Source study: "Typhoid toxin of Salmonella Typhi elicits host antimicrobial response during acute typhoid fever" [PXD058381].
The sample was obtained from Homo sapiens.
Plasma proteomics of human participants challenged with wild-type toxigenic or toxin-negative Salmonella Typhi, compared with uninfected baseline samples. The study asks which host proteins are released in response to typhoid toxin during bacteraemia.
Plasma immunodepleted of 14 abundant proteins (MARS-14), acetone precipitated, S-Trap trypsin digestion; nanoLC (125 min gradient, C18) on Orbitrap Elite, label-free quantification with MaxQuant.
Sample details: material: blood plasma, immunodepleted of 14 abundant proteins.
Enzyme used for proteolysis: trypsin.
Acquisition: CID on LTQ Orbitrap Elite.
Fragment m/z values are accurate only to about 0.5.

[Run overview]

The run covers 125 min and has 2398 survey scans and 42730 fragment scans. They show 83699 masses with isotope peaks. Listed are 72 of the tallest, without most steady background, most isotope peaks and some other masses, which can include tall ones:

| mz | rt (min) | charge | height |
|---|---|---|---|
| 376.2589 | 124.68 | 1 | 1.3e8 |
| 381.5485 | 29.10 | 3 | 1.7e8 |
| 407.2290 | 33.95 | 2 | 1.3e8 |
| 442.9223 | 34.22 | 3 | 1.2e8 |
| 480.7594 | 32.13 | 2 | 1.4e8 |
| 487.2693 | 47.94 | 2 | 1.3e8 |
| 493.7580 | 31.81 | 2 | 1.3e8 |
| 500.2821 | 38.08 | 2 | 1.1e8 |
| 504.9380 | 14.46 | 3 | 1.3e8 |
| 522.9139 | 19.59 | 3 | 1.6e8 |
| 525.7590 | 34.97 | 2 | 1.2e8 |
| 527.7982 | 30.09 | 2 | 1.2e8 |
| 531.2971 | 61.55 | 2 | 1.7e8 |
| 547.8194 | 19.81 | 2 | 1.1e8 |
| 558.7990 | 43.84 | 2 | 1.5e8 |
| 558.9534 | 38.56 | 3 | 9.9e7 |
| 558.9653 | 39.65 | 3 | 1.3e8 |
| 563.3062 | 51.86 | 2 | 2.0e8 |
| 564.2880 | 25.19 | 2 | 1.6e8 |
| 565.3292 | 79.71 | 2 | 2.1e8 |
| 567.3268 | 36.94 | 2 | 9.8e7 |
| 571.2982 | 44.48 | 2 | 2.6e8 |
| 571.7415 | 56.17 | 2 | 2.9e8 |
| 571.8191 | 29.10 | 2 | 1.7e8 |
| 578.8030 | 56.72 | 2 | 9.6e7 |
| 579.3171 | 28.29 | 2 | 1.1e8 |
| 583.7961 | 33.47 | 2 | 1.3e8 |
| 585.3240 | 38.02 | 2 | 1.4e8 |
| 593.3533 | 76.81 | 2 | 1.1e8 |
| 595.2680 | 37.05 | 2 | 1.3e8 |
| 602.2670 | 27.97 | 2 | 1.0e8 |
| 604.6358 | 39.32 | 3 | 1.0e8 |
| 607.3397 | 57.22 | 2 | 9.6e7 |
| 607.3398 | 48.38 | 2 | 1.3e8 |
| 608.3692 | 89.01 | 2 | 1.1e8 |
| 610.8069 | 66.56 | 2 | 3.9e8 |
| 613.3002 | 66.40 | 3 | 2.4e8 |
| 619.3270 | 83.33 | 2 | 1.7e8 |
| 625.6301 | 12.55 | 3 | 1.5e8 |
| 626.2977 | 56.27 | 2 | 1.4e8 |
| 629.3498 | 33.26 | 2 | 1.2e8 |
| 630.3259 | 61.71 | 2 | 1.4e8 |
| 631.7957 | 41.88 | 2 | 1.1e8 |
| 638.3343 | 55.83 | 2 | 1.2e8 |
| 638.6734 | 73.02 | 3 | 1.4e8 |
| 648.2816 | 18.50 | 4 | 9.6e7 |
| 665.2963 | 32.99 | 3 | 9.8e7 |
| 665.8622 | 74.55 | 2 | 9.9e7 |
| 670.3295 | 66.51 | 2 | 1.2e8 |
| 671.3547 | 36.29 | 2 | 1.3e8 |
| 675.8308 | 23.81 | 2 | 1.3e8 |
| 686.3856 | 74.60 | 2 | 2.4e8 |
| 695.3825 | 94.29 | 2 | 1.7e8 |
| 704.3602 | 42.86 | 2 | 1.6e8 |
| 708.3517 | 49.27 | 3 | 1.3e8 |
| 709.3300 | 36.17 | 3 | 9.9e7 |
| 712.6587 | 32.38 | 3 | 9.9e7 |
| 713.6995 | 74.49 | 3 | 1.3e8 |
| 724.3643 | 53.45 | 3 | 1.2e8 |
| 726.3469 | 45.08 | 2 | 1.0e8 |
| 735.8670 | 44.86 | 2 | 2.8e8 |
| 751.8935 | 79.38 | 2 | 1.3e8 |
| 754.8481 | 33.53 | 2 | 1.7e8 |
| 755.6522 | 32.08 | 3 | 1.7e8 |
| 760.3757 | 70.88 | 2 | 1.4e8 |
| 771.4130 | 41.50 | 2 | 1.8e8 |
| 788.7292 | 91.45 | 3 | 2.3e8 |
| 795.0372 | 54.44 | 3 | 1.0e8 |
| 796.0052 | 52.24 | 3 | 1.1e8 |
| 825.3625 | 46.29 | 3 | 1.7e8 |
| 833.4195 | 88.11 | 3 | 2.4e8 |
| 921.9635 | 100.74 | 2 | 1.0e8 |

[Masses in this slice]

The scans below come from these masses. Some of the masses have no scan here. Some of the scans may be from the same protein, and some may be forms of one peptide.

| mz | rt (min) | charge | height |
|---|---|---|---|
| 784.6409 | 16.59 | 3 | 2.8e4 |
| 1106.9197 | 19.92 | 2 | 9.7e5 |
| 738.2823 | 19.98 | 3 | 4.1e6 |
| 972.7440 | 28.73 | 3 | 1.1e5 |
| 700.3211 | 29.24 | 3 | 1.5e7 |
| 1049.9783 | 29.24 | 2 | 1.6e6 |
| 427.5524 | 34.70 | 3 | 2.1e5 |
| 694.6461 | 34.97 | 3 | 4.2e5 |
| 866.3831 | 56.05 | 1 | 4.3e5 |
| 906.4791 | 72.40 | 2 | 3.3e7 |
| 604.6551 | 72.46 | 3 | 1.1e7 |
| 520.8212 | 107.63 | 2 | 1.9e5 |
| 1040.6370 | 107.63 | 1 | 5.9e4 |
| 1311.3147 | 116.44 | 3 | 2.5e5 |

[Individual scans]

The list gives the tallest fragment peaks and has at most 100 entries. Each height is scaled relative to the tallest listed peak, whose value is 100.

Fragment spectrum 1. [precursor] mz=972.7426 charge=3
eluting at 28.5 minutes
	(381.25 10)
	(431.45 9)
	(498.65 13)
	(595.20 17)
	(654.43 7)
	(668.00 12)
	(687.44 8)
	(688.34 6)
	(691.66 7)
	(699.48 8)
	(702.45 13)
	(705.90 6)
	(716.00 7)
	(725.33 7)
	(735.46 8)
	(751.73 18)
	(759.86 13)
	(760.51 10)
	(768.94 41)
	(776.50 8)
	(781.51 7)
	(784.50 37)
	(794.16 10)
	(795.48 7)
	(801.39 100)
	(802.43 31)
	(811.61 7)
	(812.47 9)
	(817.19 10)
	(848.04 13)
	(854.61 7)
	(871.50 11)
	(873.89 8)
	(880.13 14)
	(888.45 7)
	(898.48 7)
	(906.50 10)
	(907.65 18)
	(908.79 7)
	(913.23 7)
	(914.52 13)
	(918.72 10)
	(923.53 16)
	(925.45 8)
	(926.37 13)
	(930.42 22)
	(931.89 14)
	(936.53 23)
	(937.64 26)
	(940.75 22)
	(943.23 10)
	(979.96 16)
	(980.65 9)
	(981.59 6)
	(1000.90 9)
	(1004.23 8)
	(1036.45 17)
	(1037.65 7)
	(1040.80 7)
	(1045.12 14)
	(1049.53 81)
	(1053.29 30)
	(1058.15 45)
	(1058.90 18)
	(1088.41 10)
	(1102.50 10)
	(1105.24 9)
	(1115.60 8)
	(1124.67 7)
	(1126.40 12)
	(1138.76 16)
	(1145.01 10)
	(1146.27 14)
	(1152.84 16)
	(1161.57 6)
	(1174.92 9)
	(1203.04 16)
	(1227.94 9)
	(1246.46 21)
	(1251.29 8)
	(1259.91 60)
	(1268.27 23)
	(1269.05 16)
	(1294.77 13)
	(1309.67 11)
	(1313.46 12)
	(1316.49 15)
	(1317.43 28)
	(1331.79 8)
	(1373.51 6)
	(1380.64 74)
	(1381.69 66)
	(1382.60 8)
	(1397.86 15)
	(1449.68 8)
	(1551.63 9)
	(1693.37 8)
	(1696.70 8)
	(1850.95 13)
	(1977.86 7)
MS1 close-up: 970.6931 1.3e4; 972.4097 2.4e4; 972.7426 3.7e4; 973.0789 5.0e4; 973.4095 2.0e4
First choice: QRQC[+57.0215]NNPPPQN[+0.9840]GGSPC[+57.0215]SGPASETLDC[+57.0215]S
Certainty: toss-up
Identified fragments: 381.25 is y3; 498.65 is b8 2+; 595.20 is y5; 687.44 is b5; 759.86 is b14-H2O 2+; 768.94 is b14 2+; 801.39 is b6; 802.43 is b6 13C; 888.45 is b16-H2O 2+; 898.48 is b7; 931.89 is b17-H2O 2+; 940.75 is b17 2+; 1036.45 is y10; 1053.29 is b20 2+; 1161.57 is b22 2+; 1203.04 is b23-H2O 2+; 1259.91 is b24-H2O 2+; 1380.64 is y13; 1381.69 is y13 13C; 1449.68 is b13; 1696.70 is y17

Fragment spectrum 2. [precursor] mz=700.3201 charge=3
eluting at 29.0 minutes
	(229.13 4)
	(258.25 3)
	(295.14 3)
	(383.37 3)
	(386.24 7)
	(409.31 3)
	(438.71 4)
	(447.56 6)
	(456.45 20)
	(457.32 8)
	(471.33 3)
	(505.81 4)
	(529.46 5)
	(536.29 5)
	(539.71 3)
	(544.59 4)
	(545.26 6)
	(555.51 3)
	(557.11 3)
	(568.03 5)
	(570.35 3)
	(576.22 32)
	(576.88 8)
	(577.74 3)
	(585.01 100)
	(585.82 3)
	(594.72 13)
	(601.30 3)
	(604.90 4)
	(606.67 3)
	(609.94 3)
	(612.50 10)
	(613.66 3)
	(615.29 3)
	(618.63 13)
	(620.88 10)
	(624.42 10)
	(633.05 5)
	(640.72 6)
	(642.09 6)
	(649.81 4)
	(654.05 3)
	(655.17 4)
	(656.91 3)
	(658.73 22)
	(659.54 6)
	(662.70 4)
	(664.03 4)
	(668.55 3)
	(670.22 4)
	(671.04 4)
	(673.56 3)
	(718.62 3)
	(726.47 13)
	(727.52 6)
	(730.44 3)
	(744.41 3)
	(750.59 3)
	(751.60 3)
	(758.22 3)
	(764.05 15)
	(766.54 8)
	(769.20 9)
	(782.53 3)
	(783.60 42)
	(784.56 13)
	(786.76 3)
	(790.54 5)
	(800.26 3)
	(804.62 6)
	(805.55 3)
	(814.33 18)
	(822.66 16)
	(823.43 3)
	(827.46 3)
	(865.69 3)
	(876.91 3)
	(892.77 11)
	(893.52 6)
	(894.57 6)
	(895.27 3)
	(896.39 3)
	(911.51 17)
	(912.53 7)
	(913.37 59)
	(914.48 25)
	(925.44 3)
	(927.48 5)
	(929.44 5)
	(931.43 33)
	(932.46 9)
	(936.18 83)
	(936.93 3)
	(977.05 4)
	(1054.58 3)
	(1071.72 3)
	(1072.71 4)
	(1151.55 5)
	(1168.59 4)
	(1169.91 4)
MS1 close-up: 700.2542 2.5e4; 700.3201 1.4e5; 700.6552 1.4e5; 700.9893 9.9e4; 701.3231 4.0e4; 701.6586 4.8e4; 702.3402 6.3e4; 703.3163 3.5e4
First choice: EVSSC[+57.0215]HC[+57.0215]APC[+57.0215]QGNGVPVLK
Certainty: near certain
Identified fragments: 229.13 is b2; 456.45 is y4 or y9 2+; 555.51 is y5; 585.01 is y11 2+; 594.72 is b10 2+; 612.50 is y6; 613.66 is y6 13C; 624.42 is y17 3+; 658.73 is b11 2+; 726.47 is y7; 727.52 is y7 13C; 764.05 is b14-H2O 2+; 766.54 is y8-NH3; 769.20 is y14 2+; 783.60 is y8; 784.56 is y8 13C; 822.66 is b15 2+; 892.77 is y16 2+; 911.51 is y9; 912.53 is y9 13C; 913.37 is b8-H2O; 914.48 is b8-H2O 13C; 931.43 is b8; 932.46 is b8 13C; 936.18 is y17 2+; 1071.72 is y10; 1168.59 is y11

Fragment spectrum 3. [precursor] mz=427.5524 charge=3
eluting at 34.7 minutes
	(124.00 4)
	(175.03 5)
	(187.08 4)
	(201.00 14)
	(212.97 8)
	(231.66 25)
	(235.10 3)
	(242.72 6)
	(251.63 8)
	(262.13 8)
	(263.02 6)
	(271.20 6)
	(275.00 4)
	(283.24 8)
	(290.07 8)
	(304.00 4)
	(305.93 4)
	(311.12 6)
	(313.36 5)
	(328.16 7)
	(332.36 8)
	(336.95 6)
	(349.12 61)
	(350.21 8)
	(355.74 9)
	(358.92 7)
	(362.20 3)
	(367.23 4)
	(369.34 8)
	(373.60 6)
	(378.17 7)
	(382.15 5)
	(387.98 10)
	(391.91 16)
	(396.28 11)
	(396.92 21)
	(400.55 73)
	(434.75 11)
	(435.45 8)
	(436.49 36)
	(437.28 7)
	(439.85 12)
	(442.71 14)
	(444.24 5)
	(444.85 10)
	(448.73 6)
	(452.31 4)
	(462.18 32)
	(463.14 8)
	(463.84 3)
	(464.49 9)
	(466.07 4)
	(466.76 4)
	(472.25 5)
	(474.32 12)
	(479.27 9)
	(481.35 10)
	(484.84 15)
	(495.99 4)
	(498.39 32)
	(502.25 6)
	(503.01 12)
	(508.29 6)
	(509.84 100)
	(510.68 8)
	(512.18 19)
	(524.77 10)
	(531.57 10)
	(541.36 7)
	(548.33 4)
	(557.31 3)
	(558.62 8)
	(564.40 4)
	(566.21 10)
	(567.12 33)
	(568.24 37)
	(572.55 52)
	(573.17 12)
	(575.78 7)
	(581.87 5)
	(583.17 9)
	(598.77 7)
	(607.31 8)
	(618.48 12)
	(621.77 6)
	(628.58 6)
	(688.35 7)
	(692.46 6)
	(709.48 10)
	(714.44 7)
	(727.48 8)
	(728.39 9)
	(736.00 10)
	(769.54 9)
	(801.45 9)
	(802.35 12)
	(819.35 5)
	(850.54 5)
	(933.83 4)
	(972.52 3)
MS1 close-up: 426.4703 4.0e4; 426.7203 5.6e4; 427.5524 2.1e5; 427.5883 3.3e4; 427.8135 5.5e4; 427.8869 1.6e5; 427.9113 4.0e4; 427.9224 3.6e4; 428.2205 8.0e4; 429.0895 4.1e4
First choice: M[+15.9949]N[+0.9840]FRPGVLSSR
Certainty: very likely
Identified fragments: 231.66 is y4 2+; 235.10 is a2; 262.13 is y2; 349.12 is y3; 350.21 is y3 13C; 382.15 is a3; 436.49 is y8 2+; 444.24 is y4-H2O; 462.18 is y4; 463.14 is y4 13C; 509.84 is y9 2+; 566.21 is b4; 567.12 is y10 2+; 618.48 is y6; 819.35 is b7

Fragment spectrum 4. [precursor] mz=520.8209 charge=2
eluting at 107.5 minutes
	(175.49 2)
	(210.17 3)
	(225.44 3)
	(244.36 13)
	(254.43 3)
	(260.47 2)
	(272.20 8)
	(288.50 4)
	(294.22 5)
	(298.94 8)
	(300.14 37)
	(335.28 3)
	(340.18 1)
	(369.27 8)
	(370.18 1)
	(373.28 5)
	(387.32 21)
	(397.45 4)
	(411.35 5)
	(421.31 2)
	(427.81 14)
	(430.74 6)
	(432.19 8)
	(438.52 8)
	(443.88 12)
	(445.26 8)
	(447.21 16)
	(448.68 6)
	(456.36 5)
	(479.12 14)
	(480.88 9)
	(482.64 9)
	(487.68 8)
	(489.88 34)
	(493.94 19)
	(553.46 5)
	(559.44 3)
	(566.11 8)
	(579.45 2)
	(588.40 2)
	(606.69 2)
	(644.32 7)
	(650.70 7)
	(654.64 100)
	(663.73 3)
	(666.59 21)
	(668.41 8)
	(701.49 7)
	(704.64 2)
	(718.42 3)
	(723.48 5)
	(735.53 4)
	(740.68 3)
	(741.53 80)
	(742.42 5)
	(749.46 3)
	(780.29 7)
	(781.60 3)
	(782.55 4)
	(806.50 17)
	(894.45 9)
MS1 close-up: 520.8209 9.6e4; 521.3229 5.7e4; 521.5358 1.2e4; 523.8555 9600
First choice: [+27.9949]-TGISPLALIK
Certainty: very likely
Identified fragments: 272.20 is a3; 300.14 is b3; 369.27 is b4-H2O; 370.18 is b4-H2O 13C; 373.28 is y3; 387.32 is b4; 427.81 is y8 2+; 579.45 is b6-H2O; 654.64 is y6; 668.41 is b7; 723.48 is y7-H2O; 741.53 is y7; 742.42 is y7 13C; 781.60 is b8; 894.45 is b9

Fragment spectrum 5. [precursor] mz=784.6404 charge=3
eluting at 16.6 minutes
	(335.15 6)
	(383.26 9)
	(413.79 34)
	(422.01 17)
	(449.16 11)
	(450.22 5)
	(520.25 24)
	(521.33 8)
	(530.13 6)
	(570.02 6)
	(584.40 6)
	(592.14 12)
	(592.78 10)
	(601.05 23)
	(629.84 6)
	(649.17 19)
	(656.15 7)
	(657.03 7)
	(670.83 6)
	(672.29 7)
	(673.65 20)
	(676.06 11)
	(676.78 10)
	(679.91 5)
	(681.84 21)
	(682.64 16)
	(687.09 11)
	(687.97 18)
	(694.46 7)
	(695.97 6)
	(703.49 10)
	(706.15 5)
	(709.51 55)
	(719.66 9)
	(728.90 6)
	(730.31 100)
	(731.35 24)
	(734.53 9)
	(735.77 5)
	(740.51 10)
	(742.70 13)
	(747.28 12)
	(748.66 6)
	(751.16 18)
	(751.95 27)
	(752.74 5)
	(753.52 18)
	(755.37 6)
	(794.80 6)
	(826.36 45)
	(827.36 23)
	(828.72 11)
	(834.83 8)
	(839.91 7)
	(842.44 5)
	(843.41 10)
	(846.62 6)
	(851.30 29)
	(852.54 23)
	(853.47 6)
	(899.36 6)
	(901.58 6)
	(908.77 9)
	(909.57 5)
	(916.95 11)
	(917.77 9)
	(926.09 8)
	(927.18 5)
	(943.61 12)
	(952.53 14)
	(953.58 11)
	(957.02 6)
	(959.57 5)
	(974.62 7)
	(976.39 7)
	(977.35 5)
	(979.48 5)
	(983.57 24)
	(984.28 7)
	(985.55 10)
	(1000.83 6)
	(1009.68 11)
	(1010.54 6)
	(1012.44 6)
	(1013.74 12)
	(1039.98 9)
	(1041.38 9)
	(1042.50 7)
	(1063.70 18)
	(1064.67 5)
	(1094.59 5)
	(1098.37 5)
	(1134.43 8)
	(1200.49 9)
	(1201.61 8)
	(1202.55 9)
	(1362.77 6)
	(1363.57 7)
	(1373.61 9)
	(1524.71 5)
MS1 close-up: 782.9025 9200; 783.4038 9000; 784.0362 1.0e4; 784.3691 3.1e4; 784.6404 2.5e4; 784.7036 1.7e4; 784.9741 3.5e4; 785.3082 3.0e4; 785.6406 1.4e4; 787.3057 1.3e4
First choice: RLLC[+57.0215]NGDN[-17.0265]DC[+57.0215]GDQSDEANC[+57.0215]R
Certainty: toss-up
Competing matches: RLLC[+57.0215]N[-17.0265]GDNDC[+57.0215]GDQSDEANC[+57.0215]R (long shot)
Identified fragments, assuming the first: 335.15 is y2; 383.26 is b3; 449.16 is y3; 520.25 is y4; 629.84 is b11 2+; 649.17 is y5; 656.15 is y11 2+; 747.28 is y6-NH3; 751.16 is b13 2+; 794.80 is b14 2+; 843.41 is b15-H2O 2+; 851.30 is y7; 916.95 is b16 2+; 952.53 is b17 2+; 979.48 is y8; 985.55 is y17 2+; 1009.68 is b18 2+; 1041.38 is b9; 1042.50 is b9 13C; 1094.59 is y9; 1098.37 is y19 2+; 1134.43 is y10-NH3; 1373.61 is b12

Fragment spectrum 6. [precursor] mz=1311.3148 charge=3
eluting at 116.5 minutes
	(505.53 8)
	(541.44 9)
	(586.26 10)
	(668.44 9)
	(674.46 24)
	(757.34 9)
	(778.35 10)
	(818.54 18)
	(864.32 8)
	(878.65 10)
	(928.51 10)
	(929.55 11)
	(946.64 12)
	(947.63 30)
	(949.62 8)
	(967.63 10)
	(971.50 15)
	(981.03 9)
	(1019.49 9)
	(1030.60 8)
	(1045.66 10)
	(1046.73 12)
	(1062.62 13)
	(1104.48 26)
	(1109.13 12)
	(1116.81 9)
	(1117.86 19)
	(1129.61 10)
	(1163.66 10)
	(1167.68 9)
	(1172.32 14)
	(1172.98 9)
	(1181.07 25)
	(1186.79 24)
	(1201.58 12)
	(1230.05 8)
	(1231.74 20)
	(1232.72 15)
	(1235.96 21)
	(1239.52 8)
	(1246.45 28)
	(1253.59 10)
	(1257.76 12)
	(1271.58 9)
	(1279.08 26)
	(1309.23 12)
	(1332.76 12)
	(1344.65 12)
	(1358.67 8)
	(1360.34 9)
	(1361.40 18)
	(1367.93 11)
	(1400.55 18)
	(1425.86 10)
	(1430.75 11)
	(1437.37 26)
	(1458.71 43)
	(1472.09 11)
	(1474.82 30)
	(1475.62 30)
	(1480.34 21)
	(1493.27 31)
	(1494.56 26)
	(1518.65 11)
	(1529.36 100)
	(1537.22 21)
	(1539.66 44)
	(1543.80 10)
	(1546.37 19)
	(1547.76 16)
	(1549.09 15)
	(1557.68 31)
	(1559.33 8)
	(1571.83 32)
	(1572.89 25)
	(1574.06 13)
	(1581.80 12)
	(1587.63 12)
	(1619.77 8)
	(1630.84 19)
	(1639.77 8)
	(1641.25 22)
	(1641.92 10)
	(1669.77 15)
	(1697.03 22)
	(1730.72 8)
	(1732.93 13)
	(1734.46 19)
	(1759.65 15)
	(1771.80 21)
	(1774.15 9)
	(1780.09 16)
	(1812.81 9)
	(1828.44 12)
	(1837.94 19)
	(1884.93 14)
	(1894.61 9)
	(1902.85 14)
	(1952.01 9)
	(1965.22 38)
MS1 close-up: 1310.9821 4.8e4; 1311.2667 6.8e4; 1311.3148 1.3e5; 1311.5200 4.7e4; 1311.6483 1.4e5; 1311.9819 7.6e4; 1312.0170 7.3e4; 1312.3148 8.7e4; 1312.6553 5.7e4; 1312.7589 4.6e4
First choice: GGASEHITTLAYQELPTADLMQEWGDAVQYNPAIIK with an M+1 precursor
Certainty: likely
Competing matches: GGASEHITTLAYQELPTADLMQ[+0.9840]EWGDAVQYNPAIIK (long shot)
Identified fragments, assuming the first: 541.44 is y5; 818.54 is y7; 928.51 is y8-H2O; 929.55 is y8-NH3; 946.64 is y8; 967.63 is b10; 1045.66 is y9; 1116.81 is y10; 1201.58 is b12; 1231.74 is y11; 1232.72 is y11 13C; 1458.71 is b14; 1474.82 is y13; 1493.27 is b28 2+; 1539.66 is y27 2+; 1557.68 is b29 2+; 1571.83 is b15; 1572.89 is b15 13C; 1697.03 is y30 2+; 1780.09 is b33 2+

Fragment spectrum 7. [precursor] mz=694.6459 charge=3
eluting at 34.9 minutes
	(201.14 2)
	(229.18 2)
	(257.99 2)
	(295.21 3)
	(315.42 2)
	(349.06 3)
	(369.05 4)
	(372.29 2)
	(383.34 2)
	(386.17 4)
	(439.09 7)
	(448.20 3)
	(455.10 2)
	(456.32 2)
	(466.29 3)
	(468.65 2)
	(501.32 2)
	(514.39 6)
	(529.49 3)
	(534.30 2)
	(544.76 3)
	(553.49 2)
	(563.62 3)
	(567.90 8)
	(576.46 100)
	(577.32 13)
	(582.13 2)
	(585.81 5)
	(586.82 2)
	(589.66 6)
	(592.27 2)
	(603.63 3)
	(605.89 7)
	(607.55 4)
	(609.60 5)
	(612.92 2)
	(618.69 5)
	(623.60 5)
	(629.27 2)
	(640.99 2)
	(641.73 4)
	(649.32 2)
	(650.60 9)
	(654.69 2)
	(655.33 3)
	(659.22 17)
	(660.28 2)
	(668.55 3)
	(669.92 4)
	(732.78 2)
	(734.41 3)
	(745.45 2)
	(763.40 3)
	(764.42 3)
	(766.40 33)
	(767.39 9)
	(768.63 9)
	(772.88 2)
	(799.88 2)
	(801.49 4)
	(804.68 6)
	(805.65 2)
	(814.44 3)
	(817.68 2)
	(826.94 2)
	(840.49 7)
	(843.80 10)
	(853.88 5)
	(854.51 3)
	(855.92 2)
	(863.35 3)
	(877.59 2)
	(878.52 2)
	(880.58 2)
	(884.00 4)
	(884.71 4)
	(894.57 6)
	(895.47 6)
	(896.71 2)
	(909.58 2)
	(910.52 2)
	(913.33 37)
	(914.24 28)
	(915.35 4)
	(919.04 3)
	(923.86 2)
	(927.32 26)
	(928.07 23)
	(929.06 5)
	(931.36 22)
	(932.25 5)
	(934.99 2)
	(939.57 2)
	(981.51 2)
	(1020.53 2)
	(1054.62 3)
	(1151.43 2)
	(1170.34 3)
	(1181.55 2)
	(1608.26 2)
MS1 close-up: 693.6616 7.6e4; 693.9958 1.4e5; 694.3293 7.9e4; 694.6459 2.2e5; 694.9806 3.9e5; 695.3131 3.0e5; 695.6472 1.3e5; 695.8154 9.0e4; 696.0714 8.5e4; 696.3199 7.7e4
Against scan 2, the neutral mass is about 17.02 Da lighter. Recurring here: scan 2's b2, b8 and b11 2+. Moved by the same mass, divided by the ion's charge: that scan's y8 to 766.40, y9 to 894.57, y10 to 1054.62, y11 2+ to 576.46, y16 2+ to 884.00.
First choice: EVSSC[+57.0215]HC[+57.0215]APC[+57.0215]QGN[-17.0265]GVPVLK
Certainty: toss-up
Identified fragments: 201.14 is a2; 229.18 is b2; 456.32 is y4; 466.29 is b8 2+; 576.46 is y11 2+; 650.60 is b11-NH3 2+; 659.22 is b11 2+; 764.42 is b14 2+; 766.40 is y8; 767.39 is y8 13C; 840.49 is y15 2+; 884.00 is y16 2+; 894.57 is y9; 913.33 is b8-H2O; 927.32 is y17 2+; 931.36 is b8; 932.25 is b8 13C; 1054.62 is y10

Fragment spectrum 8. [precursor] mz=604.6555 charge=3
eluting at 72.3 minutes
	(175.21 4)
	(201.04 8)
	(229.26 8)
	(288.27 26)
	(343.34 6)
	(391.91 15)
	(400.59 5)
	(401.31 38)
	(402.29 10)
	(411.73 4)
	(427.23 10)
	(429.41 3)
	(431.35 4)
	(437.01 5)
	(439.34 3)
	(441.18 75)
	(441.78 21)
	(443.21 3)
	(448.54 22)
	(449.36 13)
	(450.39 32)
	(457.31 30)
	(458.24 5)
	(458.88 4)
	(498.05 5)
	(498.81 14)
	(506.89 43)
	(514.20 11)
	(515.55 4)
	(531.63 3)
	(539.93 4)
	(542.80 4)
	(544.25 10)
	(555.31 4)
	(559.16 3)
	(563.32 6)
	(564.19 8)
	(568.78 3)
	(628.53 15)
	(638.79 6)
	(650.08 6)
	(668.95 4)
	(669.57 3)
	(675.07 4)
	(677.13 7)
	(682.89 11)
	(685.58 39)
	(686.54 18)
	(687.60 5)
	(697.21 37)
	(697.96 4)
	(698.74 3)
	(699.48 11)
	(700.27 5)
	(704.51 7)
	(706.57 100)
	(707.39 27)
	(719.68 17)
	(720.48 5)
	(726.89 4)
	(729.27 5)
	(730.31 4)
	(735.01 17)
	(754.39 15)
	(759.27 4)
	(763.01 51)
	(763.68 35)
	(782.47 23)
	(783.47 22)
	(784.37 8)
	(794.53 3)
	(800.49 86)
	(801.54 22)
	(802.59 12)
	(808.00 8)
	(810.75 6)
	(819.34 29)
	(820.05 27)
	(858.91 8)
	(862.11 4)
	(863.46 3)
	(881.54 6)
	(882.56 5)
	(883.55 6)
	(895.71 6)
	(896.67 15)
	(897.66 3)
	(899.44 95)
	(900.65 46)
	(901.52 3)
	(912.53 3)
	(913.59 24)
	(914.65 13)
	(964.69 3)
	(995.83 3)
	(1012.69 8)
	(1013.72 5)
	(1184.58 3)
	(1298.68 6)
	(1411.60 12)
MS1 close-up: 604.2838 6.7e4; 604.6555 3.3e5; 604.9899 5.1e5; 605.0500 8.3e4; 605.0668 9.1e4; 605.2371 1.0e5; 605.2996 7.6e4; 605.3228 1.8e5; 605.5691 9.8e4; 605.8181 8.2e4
First choice: SPEQQETVLDGNLIIR
Certainty: near certain
Identified fragments: 175.21 is y1; 288.27 is y2; 343.34 is y6 2+; 401.31 is y3; 402.29 is y3 13C; 441.18 is b8-H2O 2+; 448.54 is y8-H2O 2+; 450.39 is b8 2+; 457.31 is y8 2+; 506.89 is y9 2+ or b9 2+; 555.31 is b10-H2O 2+; 628.53 is y5; 685.58 is y6; 686.54 is y6 13C; 706.57 is b13 2+; 763.01 is b14 2+; 782.47 is y7-H2O; 800.49 is y7; 801.54 is y7 13C; 819.34 is b15 2+; 899.44 is b8; 913.59 is y8; 914.65 is y8 13C; 1012.69 is y9; 1013.72 is y9 13C; 1184.58 is b11; 1298.68 is b12; 1411.60 is b13

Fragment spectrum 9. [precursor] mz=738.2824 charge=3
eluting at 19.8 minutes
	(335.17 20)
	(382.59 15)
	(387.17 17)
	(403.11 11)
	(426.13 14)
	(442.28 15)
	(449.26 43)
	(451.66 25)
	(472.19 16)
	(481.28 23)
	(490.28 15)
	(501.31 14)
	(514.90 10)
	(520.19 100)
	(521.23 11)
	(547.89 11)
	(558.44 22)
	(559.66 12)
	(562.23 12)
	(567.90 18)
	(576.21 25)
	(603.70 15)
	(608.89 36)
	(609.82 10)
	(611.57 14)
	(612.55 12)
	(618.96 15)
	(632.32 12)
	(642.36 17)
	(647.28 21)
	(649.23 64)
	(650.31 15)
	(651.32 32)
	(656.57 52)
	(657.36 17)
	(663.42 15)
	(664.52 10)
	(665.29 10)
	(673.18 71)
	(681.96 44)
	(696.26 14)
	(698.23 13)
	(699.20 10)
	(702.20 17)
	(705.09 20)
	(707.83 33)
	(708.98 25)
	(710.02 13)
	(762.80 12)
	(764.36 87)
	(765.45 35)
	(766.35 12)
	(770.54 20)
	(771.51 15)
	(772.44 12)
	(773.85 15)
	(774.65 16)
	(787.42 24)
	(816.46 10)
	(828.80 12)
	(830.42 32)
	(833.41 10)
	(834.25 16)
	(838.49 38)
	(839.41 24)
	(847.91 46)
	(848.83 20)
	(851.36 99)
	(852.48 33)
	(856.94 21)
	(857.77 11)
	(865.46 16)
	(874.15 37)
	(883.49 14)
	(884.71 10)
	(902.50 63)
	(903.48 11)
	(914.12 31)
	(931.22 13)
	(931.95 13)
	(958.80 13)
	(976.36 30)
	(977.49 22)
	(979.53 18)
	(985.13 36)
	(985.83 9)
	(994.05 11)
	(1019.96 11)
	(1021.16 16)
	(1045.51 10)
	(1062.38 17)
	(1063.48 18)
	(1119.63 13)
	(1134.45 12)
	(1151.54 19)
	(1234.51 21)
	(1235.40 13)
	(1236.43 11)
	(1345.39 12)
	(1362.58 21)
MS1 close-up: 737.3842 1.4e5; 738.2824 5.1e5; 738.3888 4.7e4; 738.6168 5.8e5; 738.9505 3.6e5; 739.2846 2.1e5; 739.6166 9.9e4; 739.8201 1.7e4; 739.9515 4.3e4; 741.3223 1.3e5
First choice: LLC[+57.0215]NGDNDC[+57.0215]GDQSDEANC[+57.0215]R
Certainty: near certain
Identified fragments: 335.17 is y2; 387.17 is b3; 449.26 is y3; 501.31 is b4; 520.19 is y4; 521.23 is y4 13C; 547.89 is y9 2+; 558.44 is b5; 576.21 is y10 2+; 608.89 is b11-H2O 2+; 632.32 is y5-NH3; 649.23 is y5; 650.31 is y5 13C; 656.57 is y11 2+; 673.18 is b6 or b12-H2O 2+; 681.96 is b12 2+; 764.36 is y6; 765.45 is y6 13C; 787.42 is b7; 838.49 is b15-H2O 2+; 851.36 is y7; 852.48 is y7 13C; 856.94 is y15 2+; 874.15 is b16-H2O 2+; 902.50 is b8; 903.48 is b8 13C; 914.12 is y16 2+; 979.53 is y8; 994.05 is y17 2+; 1019.96 is b18 2+; 1062.38 is b9; 1151.54 is y10; 1234.51 is b11; 1235.40 is b11 13C; 1362.58 is b12

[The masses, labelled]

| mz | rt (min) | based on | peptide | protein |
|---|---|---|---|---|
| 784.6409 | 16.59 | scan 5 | RLLC[+57.0215]NGDN[-17.0265]DC[+57.0215]GDQSDEANC[+57.0215]R (only a guess) | C8B, if the peptide is right |
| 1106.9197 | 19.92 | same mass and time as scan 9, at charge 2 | LLC[+57.0215]NGDNDC[+57.0215]GDQSDEANC[+57.0215]R | C8B |
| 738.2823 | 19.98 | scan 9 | LLC[+57.0215]NGDNDC[+57.0215]GDQSDEANC[+57.0215]R | C8B |
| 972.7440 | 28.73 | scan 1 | QRQC[+57.0215]NNPPPQN[+0.9840]GGSPC[+57.0215]SGPASETLDC[+57.0215]S (uncertain) | C8B, if the peptide is right |
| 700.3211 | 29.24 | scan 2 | EVSSC[+57.0215]HC[+57.0215]APC[+57.0215]QGNGVPVLK | C8B |
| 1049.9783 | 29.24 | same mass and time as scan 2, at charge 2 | EVSSC[+57.0215]HC[+57.0215]APC[+57.0215]QGNGVPVLK | C8B |
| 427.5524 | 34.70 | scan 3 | M[+15.9949]N[+0.9840]FRPGVLSSR | ITIH4 |
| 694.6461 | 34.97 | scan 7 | EVSSC[+57.0215]HC[+57.0215]APC[+57.0215]QGN[-17.0265]GVPVLK (uncertain) | C8B, if the peptide is right |
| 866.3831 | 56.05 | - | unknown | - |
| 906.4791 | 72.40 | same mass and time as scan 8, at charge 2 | SPEQQETVLDGNLIIR | ITIH4 |
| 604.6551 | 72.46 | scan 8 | SPEQQETVLDGNLIIR | ITIH4 |
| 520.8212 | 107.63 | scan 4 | [+27.9949]-TGISPLALIK | APOB |
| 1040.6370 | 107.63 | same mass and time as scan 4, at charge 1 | [+27.9949]-TGISPLALIK | APOB |
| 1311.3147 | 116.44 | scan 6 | GGASEHITTLAYQELPTADLMQEWGDAVQYNPAIIK with an M+1 precursor (modification uncertain) | C8B |

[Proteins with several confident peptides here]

- Scans 2, 6 and 9: 3 peptides of Complement component C8 beta chain (C8B, P07358). These scans cover residues 138-156, 429-464 and 499-517 of its 591 residues. Scans 1, 5 and 7 may belong here too.
- Scans 3 and 8: 2 peptides of Inter-alpha-trypsin inhibitor heavy chain H4 (ITIH4, Q14624). These scans cover residues 225-240 and 658-668 of its 930 residues.